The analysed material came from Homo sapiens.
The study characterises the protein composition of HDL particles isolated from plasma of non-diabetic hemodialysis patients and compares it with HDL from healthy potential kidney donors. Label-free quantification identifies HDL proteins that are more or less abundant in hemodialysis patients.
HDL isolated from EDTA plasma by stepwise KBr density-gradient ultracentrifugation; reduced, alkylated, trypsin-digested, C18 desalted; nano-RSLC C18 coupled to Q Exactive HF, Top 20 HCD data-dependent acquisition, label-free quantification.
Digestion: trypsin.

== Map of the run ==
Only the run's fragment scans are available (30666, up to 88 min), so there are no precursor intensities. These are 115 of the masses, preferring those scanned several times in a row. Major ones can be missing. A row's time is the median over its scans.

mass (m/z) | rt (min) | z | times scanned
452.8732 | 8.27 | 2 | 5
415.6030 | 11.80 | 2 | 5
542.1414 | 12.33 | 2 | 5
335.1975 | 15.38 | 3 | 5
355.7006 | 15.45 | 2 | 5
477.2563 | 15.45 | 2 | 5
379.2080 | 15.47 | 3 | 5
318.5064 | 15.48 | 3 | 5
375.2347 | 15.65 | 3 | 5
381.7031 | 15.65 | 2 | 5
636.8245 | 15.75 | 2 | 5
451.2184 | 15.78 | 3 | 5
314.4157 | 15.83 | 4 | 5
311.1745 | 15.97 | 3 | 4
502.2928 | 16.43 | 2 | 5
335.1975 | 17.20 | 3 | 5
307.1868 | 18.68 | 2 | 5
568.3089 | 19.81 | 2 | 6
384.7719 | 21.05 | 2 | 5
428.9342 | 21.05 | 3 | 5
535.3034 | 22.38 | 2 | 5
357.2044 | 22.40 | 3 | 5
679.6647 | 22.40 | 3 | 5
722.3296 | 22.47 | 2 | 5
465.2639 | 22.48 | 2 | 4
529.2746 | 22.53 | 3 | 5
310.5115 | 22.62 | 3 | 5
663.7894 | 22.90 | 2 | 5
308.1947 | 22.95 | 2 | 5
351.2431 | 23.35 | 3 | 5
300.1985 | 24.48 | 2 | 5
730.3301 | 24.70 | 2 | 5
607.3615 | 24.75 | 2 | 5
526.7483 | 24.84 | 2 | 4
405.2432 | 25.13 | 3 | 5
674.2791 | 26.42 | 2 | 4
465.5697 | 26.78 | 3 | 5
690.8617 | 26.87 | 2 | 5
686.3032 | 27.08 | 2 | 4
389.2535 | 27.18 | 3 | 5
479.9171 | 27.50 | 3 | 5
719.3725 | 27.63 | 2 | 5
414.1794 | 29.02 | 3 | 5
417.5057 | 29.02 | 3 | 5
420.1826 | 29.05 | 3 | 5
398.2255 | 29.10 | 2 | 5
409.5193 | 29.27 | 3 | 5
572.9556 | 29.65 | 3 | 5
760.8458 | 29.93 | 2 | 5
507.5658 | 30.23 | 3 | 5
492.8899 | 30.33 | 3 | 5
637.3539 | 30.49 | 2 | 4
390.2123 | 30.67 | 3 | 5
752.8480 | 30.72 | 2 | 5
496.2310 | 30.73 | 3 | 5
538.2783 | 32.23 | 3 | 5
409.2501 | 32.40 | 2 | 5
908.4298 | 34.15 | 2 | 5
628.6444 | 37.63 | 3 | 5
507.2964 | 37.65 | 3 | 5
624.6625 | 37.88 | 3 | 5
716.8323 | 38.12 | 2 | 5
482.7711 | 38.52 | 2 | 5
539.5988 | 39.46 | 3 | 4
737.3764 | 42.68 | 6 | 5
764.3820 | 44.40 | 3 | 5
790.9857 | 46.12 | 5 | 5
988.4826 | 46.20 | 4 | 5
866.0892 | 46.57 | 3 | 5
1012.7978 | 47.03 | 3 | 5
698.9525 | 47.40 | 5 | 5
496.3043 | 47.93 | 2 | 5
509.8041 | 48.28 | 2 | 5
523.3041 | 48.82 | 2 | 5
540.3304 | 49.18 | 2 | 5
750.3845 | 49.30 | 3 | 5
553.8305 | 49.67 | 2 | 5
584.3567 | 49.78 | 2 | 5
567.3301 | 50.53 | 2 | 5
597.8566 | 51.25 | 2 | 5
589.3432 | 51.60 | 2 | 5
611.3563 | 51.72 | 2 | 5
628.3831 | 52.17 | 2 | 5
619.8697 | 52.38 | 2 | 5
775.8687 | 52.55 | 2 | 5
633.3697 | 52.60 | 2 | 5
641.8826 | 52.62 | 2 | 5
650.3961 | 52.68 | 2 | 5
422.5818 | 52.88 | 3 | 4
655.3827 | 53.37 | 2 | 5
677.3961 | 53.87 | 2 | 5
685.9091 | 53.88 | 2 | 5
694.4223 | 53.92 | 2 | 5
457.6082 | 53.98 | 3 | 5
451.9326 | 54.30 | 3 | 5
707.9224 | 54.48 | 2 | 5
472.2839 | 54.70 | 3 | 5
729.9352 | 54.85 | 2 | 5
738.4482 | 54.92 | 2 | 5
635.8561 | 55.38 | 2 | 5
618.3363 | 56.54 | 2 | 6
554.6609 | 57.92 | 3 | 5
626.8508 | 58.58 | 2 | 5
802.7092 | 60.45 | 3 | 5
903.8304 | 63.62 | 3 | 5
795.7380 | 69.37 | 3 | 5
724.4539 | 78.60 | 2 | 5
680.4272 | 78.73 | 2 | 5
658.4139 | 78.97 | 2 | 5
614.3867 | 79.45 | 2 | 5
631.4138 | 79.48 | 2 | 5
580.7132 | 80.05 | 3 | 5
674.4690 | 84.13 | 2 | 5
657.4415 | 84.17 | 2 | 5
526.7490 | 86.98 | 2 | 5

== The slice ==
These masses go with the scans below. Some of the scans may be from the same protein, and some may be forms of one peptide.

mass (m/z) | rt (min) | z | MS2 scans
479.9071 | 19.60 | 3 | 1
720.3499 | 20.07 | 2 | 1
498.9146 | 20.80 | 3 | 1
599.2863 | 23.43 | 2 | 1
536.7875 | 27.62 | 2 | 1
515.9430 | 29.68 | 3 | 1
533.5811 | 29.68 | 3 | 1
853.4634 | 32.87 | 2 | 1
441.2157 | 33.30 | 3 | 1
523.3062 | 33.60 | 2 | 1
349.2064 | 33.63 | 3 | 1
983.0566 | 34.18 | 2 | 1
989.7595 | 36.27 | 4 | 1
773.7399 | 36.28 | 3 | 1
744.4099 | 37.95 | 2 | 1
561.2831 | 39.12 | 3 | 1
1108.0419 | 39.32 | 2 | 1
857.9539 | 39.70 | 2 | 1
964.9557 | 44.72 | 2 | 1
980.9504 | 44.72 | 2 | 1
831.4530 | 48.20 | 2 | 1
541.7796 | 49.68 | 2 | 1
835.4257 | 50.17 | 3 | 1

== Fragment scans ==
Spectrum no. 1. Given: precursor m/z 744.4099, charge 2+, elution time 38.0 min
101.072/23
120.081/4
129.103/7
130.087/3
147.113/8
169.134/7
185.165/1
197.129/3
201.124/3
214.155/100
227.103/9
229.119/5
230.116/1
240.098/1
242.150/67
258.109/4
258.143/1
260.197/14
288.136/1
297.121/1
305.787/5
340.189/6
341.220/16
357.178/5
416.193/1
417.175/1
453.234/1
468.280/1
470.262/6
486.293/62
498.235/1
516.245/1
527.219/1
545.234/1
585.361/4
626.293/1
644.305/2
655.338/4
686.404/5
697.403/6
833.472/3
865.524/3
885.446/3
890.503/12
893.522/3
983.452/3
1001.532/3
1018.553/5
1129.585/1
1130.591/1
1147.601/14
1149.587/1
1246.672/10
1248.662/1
Peptide: [Carbamidomethyl]-ALVEQGFTVPEIK
Estimated probability: 0.70
From: Apolipoprotein B-100 (APOB, P04114), if the peptide is right
Fragment ions:
  214.155 a2
  242.150 b2
  486.293 y4
  101.072 a1
  341.220 b3
  260.197 y2
  1147.601 y10
  890.503 y8
  1246.672 y11
  227.103 internal-PE
  147.113 y1
  169.134 internal-VP-28
  129.103 y1-18
  340.189 internal-PEI
  470.262 b4
  686.404 y6
  229.119 internal-VE
  1018.553 y9
  357.178 internal-VEQ
  258.109 internal-EQ
  585.361 y5
  655.338 b6
  120.081 F immonium
  833.472 y7
  1001.532 y9-17
  197.129 internal-VP
  130.087 y1-17
  201.124 internal-TV
  885.446 b8-18
  468.280 y4-18
  230.116 internal-EQ-28
  1130.591 y10-18 iso1
  1129.585 y10-18
  240.098 internal-EQ-18

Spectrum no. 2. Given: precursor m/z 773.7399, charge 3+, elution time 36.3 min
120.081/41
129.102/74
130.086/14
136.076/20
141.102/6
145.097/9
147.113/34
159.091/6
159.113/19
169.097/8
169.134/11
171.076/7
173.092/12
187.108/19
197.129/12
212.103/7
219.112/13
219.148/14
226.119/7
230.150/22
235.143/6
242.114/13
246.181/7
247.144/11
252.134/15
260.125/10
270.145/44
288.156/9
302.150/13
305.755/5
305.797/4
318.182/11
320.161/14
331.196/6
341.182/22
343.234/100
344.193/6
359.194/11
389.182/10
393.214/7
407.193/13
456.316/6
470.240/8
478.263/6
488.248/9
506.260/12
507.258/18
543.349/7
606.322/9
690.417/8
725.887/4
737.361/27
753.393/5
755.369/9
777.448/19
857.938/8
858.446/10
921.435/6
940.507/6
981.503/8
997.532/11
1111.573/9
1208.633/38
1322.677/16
Peptide: VSTAFVYTKNPNGYSFSIPVK
Estimated probability: 0.99
From: Apolipoprotein B-100 (APOB, P04114)
Fragment ions:
  343.234 y3
  129.102 y1-18
  270.145 b3-18
  120.081 F immonium
  1208.633 b11
  147.113 y1
  341.182 b4-18
  230.150 internal-TK
  136.076 Y immonium
  777.448 y7
  187.108 b2
  159.113 a2
  507.258 internal-YTKN
  1322.677 b12
  130.086 y1-17
  320.161 internal-TAF
  219.148 internal-FV-28
  302.150 internal-TAF-18
  407.193 internal-STAF
  219.112 internal-AF
  242.114 internal-STA-18
  197.129 internal-PV
  506.260 b5
  173.092 internal-TA
  997.532 b9
  247.144 internal-FV
  169.134 internal-PV-28
  318.182 internal-AFV
  359.194 b4
  858.446 y15^2+ iso1
  260.125 internal-STA
  488.248 b5-18
  288.156 b3
  1111.573 b10
  145.097 internal-TA-28
  857.938 y15^2+
  169.097 b2-18
  690.417 y6
  543.349 y5
  393.214 internal-YTK
  212.103 internal-NP
  246.181 y2
  478.263 a5
  456.316 y4
  344.193 internal-TKN
  940.507 y8
  331.196 a4
  725.887 y13^2+

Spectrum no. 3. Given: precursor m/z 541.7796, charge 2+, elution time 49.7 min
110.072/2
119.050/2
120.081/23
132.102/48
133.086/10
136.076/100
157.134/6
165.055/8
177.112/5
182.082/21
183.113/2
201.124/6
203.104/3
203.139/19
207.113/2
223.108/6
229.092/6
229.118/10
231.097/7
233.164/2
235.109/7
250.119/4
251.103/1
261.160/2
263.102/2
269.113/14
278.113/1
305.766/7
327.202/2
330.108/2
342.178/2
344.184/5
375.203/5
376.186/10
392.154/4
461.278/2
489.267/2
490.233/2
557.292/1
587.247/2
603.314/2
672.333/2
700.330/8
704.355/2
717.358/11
Peptide: IDFLNNYAL
Estimated probability: 0.99
From: Apolipoprotein B-100 (APOB, P04114)
Fragment ions:
  136.076 Y immonium
  132.102 y1
  120.081 F immonium
  203.139 y2
  717.358 b6
  229.118 b2
  376.186 b3
  700.330 b6-17
  235.109 internal-YA
  201.124 a2
  229.092 internal-NN
  375.203 internal-FLN
  392.154 internal-NNY
  250.119 internal-NY-28
  261.160 internal-FL
  490.233 internal-DFLN
  233.164 internal-FL-28
  603.314 b5
  342.178 internal-LNN
  207.113 internal-YA-28
  489.267 b4
  263.102 internal-DF
  461.278 a4
  278.113 internal-NY

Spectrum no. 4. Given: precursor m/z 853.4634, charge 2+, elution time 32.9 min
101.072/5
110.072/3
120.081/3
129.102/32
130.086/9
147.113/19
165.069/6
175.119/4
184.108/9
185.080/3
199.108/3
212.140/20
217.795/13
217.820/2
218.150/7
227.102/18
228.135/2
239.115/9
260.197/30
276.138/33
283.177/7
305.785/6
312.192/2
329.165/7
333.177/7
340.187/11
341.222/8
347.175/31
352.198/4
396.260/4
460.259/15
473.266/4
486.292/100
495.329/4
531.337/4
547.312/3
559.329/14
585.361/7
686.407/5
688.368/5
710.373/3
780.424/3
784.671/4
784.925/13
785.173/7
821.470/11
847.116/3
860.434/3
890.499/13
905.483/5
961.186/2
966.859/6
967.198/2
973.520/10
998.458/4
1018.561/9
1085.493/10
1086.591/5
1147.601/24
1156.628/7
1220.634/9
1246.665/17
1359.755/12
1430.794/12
Peptide: M[Oxidation]KALVEQGFTVPEIK
Estimated probability: 0.99
From: Apolipoprotein B-100 (APOB, P04114)
Fragment ions:
  486.292 y4
  276.138 b2
  129.102 y1-18
  347.175 b3
  260.197 y2
  1147.601 y10
  212.140 b2-64
  147.113 y1
  227.102 internal-PE
  1246.665 y11
  460.259 b4
  559.329 b5
  890.499 y8
  1430.794 y13
  1359.755 y12
  340.187 internal-PEI
  821.470 prec-64^2+
  1220.634 b11
  130.086 y1-17
  1018.561 y9
  283.177 b3-64
  329.165 b3-18
  585.361 y5
  688.368 b6
  686.407 y6
  101.072 Q immonium
  495.329 b5-64
  396.260 b4-64
  199.108 internal-PE-28
  120.081 F immonium
Likely interfering peptide: GM[Oxidation]TRPLSTLISSSQSC[Carbamidomethyl]QYTLDAK/3 at m/z 854.09, with y2 218.150, y3 333.177, y5 547.312, y6 710.373, b8 860.434, b9 973.520, y8 998.458, y9 1085.493, b10 1086.591

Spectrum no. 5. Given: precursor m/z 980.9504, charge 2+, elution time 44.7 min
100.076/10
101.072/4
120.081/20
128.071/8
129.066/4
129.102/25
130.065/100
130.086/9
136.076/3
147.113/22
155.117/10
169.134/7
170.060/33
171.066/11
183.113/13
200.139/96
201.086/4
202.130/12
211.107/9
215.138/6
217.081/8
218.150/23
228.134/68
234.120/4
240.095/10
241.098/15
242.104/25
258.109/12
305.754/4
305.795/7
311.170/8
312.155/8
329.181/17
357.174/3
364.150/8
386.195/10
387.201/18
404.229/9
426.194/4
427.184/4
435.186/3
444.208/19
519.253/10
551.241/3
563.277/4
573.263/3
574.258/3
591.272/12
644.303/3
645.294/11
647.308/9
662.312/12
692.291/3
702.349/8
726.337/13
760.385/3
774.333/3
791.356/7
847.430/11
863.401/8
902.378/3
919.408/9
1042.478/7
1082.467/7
Peptide: none found

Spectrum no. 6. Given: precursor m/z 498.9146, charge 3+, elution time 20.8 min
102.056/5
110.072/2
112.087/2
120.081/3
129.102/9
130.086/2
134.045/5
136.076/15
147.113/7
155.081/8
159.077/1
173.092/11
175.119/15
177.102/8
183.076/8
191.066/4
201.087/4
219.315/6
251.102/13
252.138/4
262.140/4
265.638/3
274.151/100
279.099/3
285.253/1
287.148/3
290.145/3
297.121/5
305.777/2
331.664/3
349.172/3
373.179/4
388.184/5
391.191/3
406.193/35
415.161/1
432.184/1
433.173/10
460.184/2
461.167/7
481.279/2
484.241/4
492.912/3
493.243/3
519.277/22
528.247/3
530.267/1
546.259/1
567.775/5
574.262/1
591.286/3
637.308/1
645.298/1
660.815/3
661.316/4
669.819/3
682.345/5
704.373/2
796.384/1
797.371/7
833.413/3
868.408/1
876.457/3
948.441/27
Peptide: [Carbamidomethyl]-FRETLEDTRDR
Estimated probability: 0.40
Could also be: FRE[Carbamidomethyl]TLEDTRDR - 0.25
From: Apolipoprotein B-100 (APOB, P04114), if the peptide is right
Fragment ions under the best match:
  274.151 y4^2+
  948.441 b7
  175.119 y1
  177.102 a1
  102.056 E immonium
  567.775 y9^2+
  661.316 b10^2+ iso1
  331.664 y5^2+
  660.815 b10^2+
  591.286 b4
  290.145 y2
  493.243 prec-17^3+
  265.638 y4-17^2+
  120.081 F immonium
  492.912 prec-18^3+
  833.413 b6
  112.087 R-17 immonium
  704.373 b5
  530.267 y4-17
  637.308 y10-17^2+
  645.298 y5-17
  574.262 b4-17

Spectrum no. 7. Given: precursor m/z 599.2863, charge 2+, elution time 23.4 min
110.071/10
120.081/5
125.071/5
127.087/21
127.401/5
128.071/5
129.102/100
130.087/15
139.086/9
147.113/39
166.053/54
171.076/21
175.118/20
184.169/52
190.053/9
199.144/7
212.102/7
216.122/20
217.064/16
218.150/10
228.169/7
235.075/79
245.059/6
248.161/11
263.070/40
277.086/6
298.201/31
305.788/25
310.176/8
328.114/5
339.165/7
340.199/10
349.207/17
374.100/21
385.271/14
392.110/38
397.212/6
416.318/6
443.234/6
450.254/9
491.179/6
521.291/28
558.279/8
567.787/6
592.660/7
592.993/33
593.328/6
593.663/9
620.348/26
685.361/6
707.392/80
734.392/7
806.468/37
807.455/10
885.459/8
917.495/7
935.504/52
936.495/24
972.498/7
Peptide: N[Deamidated]M[Oxidation]EVSVATTTK
Estimated probability: 0.99
From: Apolipoprotein B-100 (APOB, P04114)
Fragment ions:
  129.102 y1-18
  707.392 y7
  235.075 a2
  935.504 y9
  263.070 b2
  147.113 y1
  392.110 b3
  806.468 y8
  521.291 y5
  374.100 b3-18
  349.207 y3
  130.087 y1-17
  248.161 y2
  450.254 y4
  917.495 y9-18
  491.179 b4
  277.086 internal-M[Oxidation]E
  245.059 b2-18
  328.114 b3-64

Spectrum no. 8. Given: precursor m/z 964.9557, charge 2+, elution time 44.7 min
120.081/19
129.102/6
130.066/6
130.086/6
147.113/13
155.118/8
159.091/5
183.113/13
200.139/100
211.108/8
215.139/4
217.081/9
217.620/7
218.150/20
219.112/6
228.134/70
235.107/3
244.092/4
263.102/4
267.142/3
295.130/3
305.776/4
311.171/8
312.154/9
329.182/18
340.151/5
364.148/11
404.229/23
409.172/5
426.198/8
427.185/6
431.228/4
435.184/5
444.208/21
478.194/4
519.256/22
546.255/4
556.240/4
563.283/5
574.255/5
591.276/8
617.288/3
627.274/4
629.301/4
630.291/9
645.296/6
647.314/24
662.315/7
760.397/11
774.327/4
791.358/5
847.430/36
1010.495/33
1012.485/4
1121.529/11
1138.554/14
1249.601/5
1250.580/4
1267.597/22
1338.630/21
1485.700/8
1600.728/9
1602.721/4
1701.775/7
Peptide: NLTDFAEQYSIQDWAK
Estimated probability: 0.99
From: Apolipoprotein B-100 (APOB, P04114)
Fragment ions:
  200.139 a2
  228.134 b2
  847.430 y7
  1010.495 y8
  647.314 y5
  404.229 y3
  519.256 y4
  1267.597 y10
  1338.630 y11
  444.208 b4
  218.150 y2
  120.081 F immonium
  329.182 b3
  1138.554 y9
  147.113 y1
  1121.529 y9-17
  760.397 y6
  364.148 internal-TDF
  1600.728 y13
  630.291 y5-17
  217.081 internal-TD
  312.154 b3-17
  1485.700 y12
  311.171 b3-18
  211.108 b2-17
  426.198 b4-18
  591.276 b5
  662.315 b6
  1701.775 y14
  427.185 b4-17
  129.102 y1-18
  219.112 internal-FA
  130.086 y1-17
  435.184 internal-TDFA
  159.091 W immonium
  574.255 b5-17
  563.283 a5
  791.358 b7
  1250.580 y10-17
  244.092 internal-QD
  774.327 b7-17
  263.102 internal-DF
  629.301 y5-18
  215.139 internal-LT
  235.107 internal-DF-28

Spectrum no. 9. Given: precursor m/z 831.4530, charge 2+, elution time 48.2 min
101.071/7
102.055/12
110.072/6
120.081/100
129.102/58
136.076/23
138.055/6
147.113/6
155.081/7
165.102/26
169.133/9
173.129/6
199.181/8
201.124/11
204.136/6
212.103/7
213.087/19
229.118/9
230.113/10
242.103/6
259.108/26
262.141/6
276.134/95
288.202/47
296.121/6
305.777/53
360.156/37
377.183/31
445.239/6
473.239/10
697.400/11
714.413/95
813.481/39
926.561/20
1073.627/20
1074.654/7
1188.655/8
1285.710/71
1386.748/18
Peptide: FQTPDFIVPLTDLR
Estimated probability: 0.90
From: Apolipoprotein B-100 (APOB, P04114)
Fragment ions:
  120.081 F immonium
  276.134 b2
  714.413 y6
  1285.710 y11
  288.202 y2
  813.481 y7
  360.156 b3-17
  377.183 b3
  259.108 b2-17
  926.561 y8
  1073.627 y9
  213.087 internal-PD
  1386.748 y12
  201.124 internal-DL-28
  230.113 internal-QT
  473.239 internal-PDFI
  229.118 internal-DL
  1188.655 y10
  101.071 Q immonium
  212.103 internal-QT-18

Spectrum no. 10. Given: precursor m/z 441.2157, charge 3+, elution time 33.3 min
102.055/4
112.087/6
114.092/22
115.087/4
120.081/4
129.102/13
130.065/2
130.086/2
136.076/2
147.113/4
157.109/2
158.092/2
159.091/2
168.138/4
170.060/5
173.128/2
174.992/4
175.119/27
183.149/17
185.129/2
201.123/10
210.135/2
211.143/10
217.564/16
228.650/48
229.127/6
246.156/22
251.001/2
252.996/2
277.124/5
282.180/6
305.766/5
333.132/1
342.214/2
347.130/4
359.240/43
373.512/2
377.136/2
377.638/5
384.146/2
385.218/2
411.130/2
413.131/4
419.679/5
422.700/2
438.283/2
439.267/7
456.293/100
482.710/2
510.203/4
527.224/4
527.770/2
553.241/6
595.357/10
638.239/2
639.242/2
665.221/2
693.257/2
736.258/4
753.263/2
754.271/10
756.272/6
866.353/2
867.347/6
Peptide: DLKVEDIPLAR + an iron(III) ion in place of three protons (+52.911 Da) (site open)
Estimated probability: 0.90
From: Apolipoprotein B-100 (APOB, P04114)
Fragment ions:
  456.293 y4
  228.650 y4^2+
  359.240 y3
  175.119 y1
  246.156 y2
  183.149 internal-IP-28
  201.123 a2
  211.143 internal-IP
  439.267 y4-17
  282.180 internal-PLA
  229.127 y2-17
  112.087 R-17 immonium
  753.263 b6
  158.092 y1-17
  157.109 y1-18
  342.214 y3-17
  866.353 b7
  638.239 b5
  438.283 y4-18
  377.136 b6^2+
  185.129 internal-LA

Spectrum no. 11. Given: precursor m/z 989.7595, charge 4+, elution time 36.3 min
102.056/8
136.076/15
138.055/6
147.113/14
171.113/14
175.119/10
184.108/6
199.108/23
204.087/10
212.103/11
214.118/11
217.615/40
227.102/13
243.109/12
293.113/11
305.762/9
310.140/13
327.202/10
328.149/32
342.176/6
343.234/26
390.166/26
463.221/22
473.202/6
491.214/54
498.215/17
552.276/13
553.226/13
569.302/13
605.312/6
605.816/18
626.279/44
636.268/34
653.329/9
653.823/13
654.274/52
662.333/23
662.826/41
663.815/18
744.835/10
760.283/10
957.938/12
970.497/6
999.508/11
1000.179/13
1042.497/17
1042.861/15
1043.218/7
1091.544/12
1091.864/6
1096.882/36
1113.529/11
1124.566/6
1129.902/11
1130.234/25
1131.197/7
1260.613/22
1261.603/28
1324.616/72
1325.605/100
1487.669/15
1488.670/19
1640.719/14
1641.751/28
Peptide: VNQNLVYESGSLNFSKLEIQSQVDSQHVGHSVLTAK
Estimated probability: 0.60
From: Apolipoprotein B-100 (APOB, P04114), if the peptide is right
Fragment ions:
  1096.882 y30^3+
  1130.234 y31^3+ iso1
  136.076 Y immonium
  147.113 y1
  569.302 b5
  552.276 b5-17
  999.508 y28^3+
  1129.902 y31^3+
  214.118 b2
  102.056 E immonium
  342.176 b3
  970.497 y27^3+
Likely interfering peptide: TPEYYPNAGLIM[Oxidation]NYC[Carbamidomethyl]R/2 at m/z 989.45, with y1 175.119, b2 199.108, b3 328.149, b4 491.214, b5 654.274, y11 1324.616, y12 1487.669

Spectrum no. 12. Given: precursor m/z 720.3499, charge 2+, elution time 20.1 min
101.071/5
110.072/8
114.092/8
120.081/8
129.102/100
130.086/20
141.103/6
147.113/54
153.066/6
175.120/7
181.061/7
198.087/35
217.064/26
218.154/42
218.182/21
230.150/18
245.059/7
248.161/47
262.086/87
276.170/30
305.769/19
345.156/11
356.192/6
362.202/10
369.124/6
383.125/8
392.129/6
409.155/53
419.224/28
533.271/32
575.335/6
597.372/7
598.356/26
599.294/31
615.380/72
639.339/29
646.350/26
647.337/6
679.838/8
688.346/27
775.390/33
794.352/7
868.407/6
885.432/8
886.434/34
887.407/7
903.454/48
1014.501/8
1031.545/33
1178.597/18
Peptide: M[Oxidation]NFKQELNGNTK
Estimated probability: 0.99
From: Apolipoprotein B-100 (APOB, P04114)
Fragment ions:
  129.102 y1-18
  262.086 b2
  147.113 y1
  409.155 b3
  903.454 y8
  248.161 y2
  198.087 b2-64
  886.434 y8-17
  775.390 y7
  1031.545 y9
  533.271 y5
  276.170 internal-FK
  419.224 y4
  688.346 prec-64^2+
  646.350 y6
  130.086 y1-17
  1178.597 y10
  230.150 y2-18
  345.156 b3-64
  362.202 y3
  885.432 y8-18
  120.081 F immonium
  1014.501 y9-17
  794.352 b6
  245.059 b2-17
  392.129 b3-17
  101.071 Q immonium

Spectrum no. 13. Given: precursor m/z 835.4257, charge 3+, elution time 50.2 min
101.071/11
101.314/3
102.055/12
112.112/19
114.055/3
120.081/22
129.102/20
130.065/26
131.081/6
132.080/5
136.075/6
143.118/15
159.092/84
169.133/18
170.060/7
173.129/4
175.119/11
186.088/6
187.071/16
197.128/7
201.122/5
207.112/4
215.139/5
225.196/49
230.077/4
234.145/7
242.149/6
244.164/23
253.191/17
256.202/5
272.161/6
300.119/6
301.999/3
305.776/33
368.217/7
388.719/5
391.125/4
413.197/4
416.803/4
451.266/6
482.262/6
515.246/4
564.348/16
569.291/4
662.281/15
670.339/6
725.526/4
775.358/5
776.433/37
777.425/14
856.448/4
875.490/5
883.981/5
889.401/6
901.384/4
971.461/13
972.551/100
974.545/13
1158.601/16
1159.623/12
Peptide: TID[Carbamidomethyl]QM[Oxidation]LNSELQWPVPDIYLR
Estimated probability: 0.25
Could also be: [Carbamidomethyl]-TIDQM[Oxidation]LNSELQWPVPDIYLR - 0.15
From: Apolipoprotein B-100 (APOB, P04114), if the peptide is right
Fragment ions under the best match:
  972.551 y8
  159.092 W immonium
  776.433 y6
  564.348 y4
  662.281 b5
  102.055 E immonium
  175.119 y1
  101.071 Q immonium
  197.128 b2-18
  451.266 y3
  889.401 b7
  136.075 Y immonium
  388.719 y6^2+
  875.490 y7
  215.139 b2
  775.358 b6
  856.448 y14-18^2+
  515.246 b4

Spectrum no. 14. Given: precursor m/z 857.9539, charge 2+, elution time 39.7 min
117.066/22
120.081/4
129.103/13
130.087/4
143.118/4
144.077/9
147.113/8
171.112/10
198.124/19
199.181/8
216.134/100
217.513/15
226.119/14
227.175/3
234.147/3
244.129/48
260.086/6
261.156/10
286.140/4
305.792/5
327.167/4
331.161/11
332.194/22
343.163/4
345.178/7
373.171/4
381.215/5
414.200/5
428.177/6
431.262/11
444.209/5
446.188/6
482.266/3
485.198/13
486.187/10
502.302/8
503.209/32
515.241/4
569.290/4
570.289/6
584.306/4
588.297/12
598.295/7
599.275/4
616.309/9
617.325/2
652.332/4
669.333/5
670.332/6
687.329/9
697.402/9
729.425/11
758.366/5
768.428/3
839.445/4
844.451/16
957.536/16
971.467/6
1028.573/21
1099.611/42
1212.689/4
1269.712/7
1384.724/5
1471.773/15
Peptide: [Carbamidomethyl]-SVSDGIAALDLNAVANK
Estimated probability: 0.55
From: Apolipoprotein B-100 (APOB, P04114), if the peptide is right
Fragment ions:
  216.134 a2
  244.129 b2
  1099.611 y11
  503.209 b5
  117.066 a1
  332.194 y3
  1028.573 y10
  844.451 y8
  957.536 y9
  1471.773 y15
  226.119 b2-18
  129.103 y1-18
  485.198 b5-18
  431.262 y4
  729.425 y7
  331.161 b3
  171.112 internal-GI
  261.156 y2
  687.329 b7
  147.113 y1
  502.302 y5
  1269.712 y13
  446.188 b4
  260.086 internal-SDG
  428.177 b4-18
  414.200 internal-DLNA
  758.366 b8
  373.171 internal-SDGI
  143.118 internal-GI-28
  1212.689 y12
  130.087 y1-17
  343.163 internal-DLN
  286.140 internal-DGI

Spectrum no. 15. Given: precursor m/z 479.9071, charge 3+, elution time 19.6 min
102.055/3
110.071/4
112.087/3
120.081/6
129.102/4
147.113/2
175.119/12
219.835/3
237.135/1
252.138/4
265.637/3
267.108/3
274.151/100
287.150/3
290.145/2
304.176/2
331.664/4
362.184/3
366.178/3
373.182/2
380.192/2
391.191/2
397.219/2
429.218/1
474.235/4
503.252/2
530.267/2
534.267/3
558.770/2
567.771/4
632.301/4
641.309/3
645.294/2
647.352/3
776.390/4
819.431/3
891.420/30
Peptide: FRETLEDTRDR
Estimated probability: 0.99
From: Apolipoprotein B-100 (APOB, P04114)
Fragment ions:
  274.151 y4^2+
  891.420 b7
  175.119 y1
  120.081 F immonium
  632.301 b10^2+
  567.771 y9^2+
  474.235 prec-17^3+
  331.664 y5^2+
  776.390 b6
  287.150 b2-17
  112.087 R-17 immonium
  534.267 b4
  102.055 E immonium
  647.352 b5
  265.637 y4-17^2+
  290.145 y2
  373.182 internal-DTR
  645.294 y5-17
  558.770 y9-18^2+
  530.267 y4-17
  503.252 y8^2+
  304.176 b2
  429.218 y3-17

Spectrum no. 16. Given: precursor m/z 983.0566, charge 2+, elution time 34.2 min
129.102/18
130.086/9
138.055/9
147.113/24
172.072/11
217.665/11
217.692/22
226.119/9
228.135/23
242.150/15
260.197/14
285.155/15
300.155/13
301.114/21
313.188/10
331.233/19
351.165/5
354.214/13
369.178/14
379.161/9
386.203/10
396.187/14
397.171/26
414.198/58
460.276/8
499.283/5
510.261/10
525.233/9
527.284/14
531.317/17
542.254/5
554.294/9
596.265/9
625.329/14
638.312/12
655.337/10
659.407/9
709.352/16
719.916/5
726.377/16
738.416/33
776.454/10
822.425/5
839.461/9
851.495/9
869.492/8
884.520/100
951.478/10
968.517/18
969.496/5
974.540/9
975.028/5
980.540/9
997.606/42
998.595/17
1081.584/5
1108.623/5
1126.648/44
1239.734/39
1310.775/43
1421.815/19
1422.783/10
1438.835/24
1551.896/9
Peptide: LNGEIQALELPQKAEALK
Estimated probability: 0.98
From: Apolipoprotein B-100 (APOB, P04114)
Fragment ions:
  884.520 y8
  414.198 b4
  1126.648 y10
  1310.775 y12
  997.606 y9
  1239.734 y11
  397.171 b4-17
  1438.835 y13
  147.113 y1
  228.135 b2
  301.114 internal-NGE
  1421.815 y13-17
  331.233 y3
  129.102 y1-18
  968.517 b9
  531.317 y5
  709.352 b7-17
  726.377 b7
  285.155 b3
  242.150 internal-IQ
  527.284 b5
  260.197 y2
  625.329 internal-PQKAEA
  396.187 b4-18
  300.155 internal-GEI
  354.214 internal-PQK
  638.312 b6-17
  172.072 internal-NG
  386.203 a4
  951.478 b9-17
  510.261 b5-17
  313.188 internal-IQA
  776.454 y14^2+
  655.337 b6
  974.540 prec-17^2+
  839.461 b8
  659.407 y6
  554.294 internal-PQKAE
  1551.896 y14
  226.119 internal-PQ
  130.086 y1-17
  460.276 y4
  869.492 y16^2+
  1081.584 b10
  1108.623 y10-18
  719.916 y13^2+
  822.425 b8-17

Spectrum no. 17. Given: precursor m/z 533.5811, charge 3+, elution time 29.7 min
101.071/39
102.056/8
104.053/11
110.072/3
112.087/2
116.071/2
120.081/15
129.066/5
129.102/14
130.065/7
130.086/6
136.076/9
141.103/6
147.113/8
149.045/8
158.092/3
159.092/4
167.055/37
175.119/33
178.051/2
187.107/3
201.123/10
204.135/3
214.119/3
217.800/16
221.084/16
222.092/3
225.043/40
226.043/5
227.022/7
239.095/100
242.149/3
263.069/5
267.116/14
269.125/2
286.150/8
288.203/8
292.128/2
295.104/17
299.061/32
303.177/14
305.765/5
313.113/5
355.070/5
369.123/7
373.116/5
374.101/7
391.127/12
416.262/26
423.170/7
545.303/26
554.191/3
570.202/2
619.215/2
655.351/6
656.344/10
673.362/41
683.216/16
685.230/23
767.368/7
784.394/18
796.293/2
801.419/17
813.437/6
Peptide: MYQM[Oxidation]DIQQELQR
Estimated probability: 0.99
From: Apolipoprotein B-100 (APOB, P04114)
Fragment ions:
  673.362 y5
  101.071 Q immonium
  175.119 y1
  545.303 y4
  416.262 y3
  685.230 b5
  784.394 y6-17
  801.419 y6
  267.116 a2
  303.177 y2
  391.127 internal-QM[Oxidation]D
  104.053 M immonium
  136.076 Y immonium
  102.056 E immonium
  286.150 y2-17
  423.170 b3
  655.351 y5-18
  158.092 y1-17
  554.191 internal-YQM[Oxidation]D
  570.202 b4
  112.087 R-17 immonium

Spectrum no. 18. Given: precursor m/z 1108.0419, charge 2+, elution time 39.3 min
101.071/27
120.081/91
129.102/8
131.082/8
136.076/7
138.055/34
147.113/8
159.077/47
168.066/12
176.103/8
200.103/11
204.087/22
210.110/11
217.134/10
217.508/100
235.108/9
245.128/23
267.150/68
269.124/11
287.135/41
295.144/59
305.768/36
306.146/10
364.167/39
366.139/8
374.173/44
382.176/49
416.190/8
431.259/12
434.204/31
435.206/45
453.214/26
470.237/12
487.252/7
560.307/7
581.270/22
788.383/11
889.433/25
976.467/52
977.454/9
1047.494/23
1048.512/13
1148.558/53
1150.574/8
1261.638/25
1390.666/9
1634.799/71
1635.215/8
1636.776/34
Peptide: FFSAQPFEITASTNNEGNLK
Estimated probability: 0.99
From: Apolipoprotein B-100 (APOB, P04114)
Fragment ions:
  120.081 F immonium
  1634.799 y15
  267.150 a2
  295.144 b2
  1148.558 y11
  976.467 y9
  382.176 b3
  159.077 internal-SA
  435.206 b4-18
  374.173 internal-PFE
  287.135 internal-SAQ
  364.167 b3-18
  434.204 internal-FSAQ
  101.071 Q immonium
  453.214 b4
  1261.638 y12
  889.433 y8
  1047.494 y10
  245.128 internal-PF
  581.270 b5
  431.259 y4
  788.383 y7
  200.103 internal-AQ
  269.124 internal-SAQ-18
  306.146 internal-FSA
  217.134 internal-PF-28
  235.108 internal-FS
  1390.666 y13
  131.082 internal-SA-28
  147.113 y1
  129.102 y1-18
  487.252 internal-PFEI
  560.307 y5

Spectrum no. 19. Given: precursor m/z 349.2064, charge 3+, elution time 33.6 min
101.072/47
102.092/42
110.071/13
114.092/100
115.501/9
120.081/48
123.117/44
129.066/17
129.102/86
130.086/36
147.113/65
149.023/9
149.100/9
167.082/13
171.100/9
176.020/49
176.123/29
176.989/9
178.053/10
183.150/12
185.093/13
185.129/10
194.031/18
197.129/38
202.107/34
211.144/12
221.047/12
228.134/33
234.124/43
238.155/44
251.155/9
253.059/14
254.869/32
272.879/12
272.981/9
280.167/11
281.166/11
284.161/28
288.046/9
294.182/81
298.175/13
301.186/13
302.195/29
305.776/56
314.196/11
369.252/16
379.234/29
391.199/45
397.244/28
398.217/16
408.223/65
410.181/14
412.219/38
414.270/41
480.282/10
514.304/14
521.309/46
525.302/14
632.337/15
Peptide: IPSVQINFK
Estimated probability: 0.99
From: Apolipoprotein B-100 (APOB, P04114)
Fragment ions:
  129.102 y1-18
  294.182 y2
  147.113 y1
  408.223 y3
  120.081 F immonium
  101.072 Q immonium
  521.309 y4
  391.199 y3-17
  412.219 internal-PSVQ
  130.086 y1-17
  379.234 b4-18
  284.161 internal-PSV
  397.244 b4
  369.252 a4
  632.337 y5-17
  525.302 b5
  298.175 b3
  211.144 b2
  183.150 a2
  280.167 b3-18

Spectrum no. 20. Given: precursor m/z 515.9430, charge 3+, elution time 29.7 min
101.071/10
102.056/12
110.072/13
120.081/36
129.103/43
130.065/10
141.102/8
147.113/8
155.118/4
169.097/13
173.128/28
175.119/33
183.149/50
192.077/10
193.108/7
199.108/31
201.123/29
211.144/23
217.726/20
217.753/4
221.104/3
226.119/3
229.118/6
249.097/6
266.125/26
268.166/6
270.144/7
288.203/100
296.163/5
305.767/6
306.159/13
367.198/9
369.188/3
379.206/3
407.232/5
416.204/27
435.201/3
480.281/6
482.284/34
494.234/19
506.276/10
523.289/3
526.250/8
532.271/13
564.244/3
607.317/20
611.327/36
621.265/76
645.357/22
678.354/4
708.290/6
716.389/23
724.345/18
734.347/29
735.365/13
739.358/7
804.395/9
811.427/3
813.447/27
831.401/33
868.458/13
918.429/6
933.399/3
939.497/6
Peptide: [Carbamidomethyl]-AHLDIAGSLEGHLR
Estimated probability: 0.50
Could also be: AH[Carbamidomethyl]LDIAGSLEGHLR - 0.25
From: Apolipoprotein B-100 (APOB, P04114), if the peptide is right
Fragment ions under the best match:
  288.203 y2
  611.327 y5
  482.284 y4
  175.119 y1
  266.125 b2
  607.317 b5
  494.234 b4
  735.365 b7
  110.072 H immonium
  868.458 y8
  102.056 E immonium
  101.071 a1
  804.395 b8-18
  939.497 y9
  678.354 b6
  379.206 b3
  811.427 y7

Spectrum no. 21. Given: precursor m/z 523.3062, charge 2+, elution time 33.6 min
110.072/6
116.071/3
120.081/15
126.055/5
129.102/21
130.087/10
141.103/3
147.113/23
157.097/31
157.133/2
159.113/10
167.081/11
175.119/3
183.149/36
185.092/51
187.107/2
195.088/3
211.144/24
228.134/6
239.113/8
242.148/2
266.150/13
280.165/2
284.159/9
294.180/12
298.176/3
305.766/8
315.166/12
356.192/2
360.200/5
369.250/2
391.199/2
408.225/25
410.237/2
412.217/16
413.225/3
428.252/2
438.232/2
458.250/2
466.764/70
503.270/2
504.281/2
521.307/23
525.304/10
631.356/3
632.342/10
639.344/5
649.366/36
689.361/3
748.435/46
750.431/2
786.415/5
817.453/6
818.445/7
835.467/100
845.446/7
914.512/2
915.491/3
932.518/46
The same neutral mass as scan 19, in a different charge state and at about the same time. Recurring here: that scan's b2, b3, b5, y1, y2, y3 and y4.
Peptide: IPSVQINFK
Estimated probability: 0.99
From: Apolipoprotein B-100 (APOB, P04114)
Fragment ions:
  835.467 y7
  466.764 y8^2+
  185.092 internal-PS
  748.435 y6
  932.518 y8
  183.149 a2
  649.366 y5
  157.097 internal-PS-28
  408.225 y3
  211.144 b2
  147.113 y1
  521.307 y4
  129.102 y1-18
  412.217 internal-PSVQ
  120.081 F immonium
  266.150 internal-PSV-18
  294.180 y2
  315.166 internal-SVQ
  167.081 internal-PS-18
  632.342 y5-17
  525.304 b5
  159.113 internal-SV-28
  130.087 y1-17
  284.159 internal-PSV
  818.445 y7-17
  817.453 y7-18
  228.134 internal-VQ
  639.344 internal-PSVQIN
  298.176 b3
  915.491 y8-17
  391.199 y3-17
  458.250 y8-17^2+
  187.107 internal-SV
  504.281 y4-17
  280.165 b3-18
  428.252 internal-SVQI
  356.192 internal-QIN
  914.512 y8-18
  242.148 internal-QI

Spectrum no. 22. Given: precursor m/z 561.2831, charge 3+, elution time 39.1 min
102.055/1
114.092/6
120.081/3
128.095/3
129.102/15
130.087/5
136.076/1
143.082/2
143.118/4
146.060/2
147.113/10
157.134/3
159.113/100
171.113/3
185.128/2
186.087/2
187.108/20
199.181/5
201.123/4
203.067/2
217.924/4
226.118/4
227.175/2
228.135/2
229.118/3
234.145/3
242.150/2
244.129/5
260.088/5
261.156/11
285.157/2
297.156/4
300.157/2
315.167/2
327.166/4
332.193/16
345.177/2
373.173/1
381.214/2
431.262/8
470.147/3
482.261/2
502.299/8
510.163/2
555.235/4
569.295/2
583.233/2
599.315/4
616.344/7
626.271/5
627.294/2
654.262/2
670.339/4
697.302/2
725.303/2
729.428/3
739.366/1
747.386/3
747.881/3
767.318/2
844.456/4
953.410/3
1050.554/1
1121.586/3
Peptide: SVSDGIAALDLNAVANK with an aluminium ion in place of three protons (+23.958 Da); the site is not settled
Estimated probability: 0.90
From: Apolipoprotein B-100 (APOB, P04114)
Fragment ions:
  159.113 a2
  187.108 b2
  332.193 y3
  129.102 y1-18
  261.156 y2
  147.113 y1
  431.262 y4
  502.299 y5
  616.344 y6
  244.129 y2-17
  130.087 y1-17
  626.271 a7
  201.123 internal-LD-28
  143.118 internal-GI-28
  844.456 y8
  599.315 y6-17
  555.235 a6
  171.113 internal-GI
  953.410 b10
  157.134 internal-IA-28
  729.428 y7
  229.118 internal-LD
  470.147 b5
  186.087 internal-NA
  285.157 internal-NAV
  315.167 y3-17
  185.128 internal-IA
  725.303 b8
  654.262 b7
  242.150 internal-GIA
  143.082 internal-AA
  583.233 b6
  228.135 internal-LN
  300.157 y6-17^2+
  739.366 y15-18^2+

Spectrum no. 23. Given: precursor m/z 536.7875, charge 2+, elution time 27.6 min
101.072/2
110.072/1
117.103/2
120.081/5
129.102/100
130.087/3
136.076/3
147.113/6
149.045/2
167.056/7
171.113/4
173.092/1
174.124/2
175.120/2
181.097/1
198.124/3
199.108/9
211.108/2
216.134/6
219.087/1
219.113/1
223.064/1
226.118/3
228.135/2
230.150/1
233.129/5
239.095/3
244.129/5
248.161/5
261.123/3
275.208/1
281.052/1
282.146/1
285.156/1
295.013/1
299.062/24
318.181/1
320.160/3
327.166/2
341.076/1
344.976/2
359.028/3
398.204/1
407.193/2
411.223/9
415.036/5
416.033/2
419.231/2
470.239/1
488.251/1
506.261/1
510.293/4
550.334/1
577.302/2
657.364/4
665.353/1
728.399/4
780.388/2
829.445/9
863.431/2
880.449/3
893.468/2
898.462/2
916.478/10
Peptide: [Carbamidomethyl]-VSTAFVYTK
Estimated probability: 0.85
From: Apolipoprotein B-100 (APOB, P04114)
Fragment ions:
  129.102 a1
  916.478 y8
  411.223 y3
  829.445 y7
  147.113 y1
  216.134 a2
  120.081 F immonium
  244.129 b2
  248.161 y2
  728.399 y6
  657.364 y5
  510.293 y4
  320.160 internal-TAF
  136.076 Y immonium
  130.087 y1-17
  226.118 b2-18
  419.231 internal-TAFV
  407.193 internal-STAF
  327.166 b3-18
  898.462 y8-18
  318.181 internal-AFV
  173.092 internal-TA
  230.150 y2-18
  398.204 b4-18
  219.113 internal-AF

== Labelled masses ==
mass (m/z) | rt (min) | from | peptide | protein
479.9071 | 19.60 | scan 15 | FRETLEDTRDR | APOB
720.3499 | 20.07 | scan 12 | M[Oxidation]NFKQELNGNTK | APOB
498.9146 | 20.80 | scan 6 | [Carbamidomethyl]-FRETLEDTRDR (only a guess) | APOB, if the peptide is right
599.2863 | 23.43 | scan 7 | N[Deamidated]M[Oxidation]EVSVATTTK | APOB
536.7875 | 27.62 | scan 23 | [Carbamidomethyl]-VSTAFVYTK | APOB
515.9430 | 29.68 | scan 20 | [Carbamidomethyl]-AHLDIAGSLEGHLR (only a guess) | APOB, if the peptide is right
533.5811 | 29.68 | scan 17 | MYQM[Oxidation]DIQQELQR | APOB
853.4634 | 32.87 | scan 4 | M[Oxidation]KALVEQGFTVPEIK | APOB
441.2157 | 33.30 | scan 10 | DLKVEDIPLAR with an iron(III) ion in place of three protons (+52.911 Da); the site is not settled | APOB
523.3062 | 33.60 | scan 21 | IPSVQINFK | APOB
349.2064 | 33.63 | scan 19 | IPSVQINFK | APOB
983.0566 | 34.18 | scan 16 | LNGEIQALELPQKAEALK | APOB
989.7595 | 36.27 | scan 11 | VNQNLVYESGSLNFSKLEIQSQVDSQHVGHSVLTAK (uncertain) | APOB, if the peptide is right
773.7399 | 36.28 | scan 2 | VSTAFVYTKNPNGYSFSIPVK | APOB
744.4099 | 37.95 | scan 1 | [Carbamidomethyl]-ALVEQGFTVPEIK (uncertain) | APOB, if the peptide is right
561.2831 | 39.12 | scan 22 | SVSDGIAALDLNAVANK + an aluminium ion in place of three protons (+23.958 Da) (site open) | APOB
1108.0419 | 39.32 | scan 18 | FFSAQPFEITASTNNEGNLK | APOB
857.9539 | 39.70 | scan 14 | [Carbamidomethyl]-SVSDGIAALDLNAVANK (uncertain) | APOB, if the peptide is right
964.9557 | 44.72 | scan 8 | NLTDFAEQYSIQDWAK | APOB
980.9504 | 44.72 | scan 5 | no label | -
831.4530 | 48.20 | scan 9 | FQTPDFIVPLTDLR | APOB
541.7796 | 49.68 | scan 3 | IDFLNNYAL | APOB
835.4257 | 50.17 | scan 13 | TID[Carbamidomethyl]QM[Oxidation]LNSELQWPVPDIYLR (only a guess) | APOB, if the peptide is right

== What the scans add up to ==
- Scans 2, 3, 4, 7, 8, 9, 10, 12, 15, 16, 17, 18, 19, 21, 22 and 23: 15 peptides of Apolipoprotein B-100 (APOB, P04114). These scans cover residues 2450-2467, 2512-2534, 2560-2575, 2577-2591, 2612-2634, 2695-2705, 3038-3057, 3068-3076, 3420-3430, 3438-3449, 3704-3724 and 3830-3846 of its 4563 residues. Scans 1, 6, 11, 13, 14 and 20 may belong here too.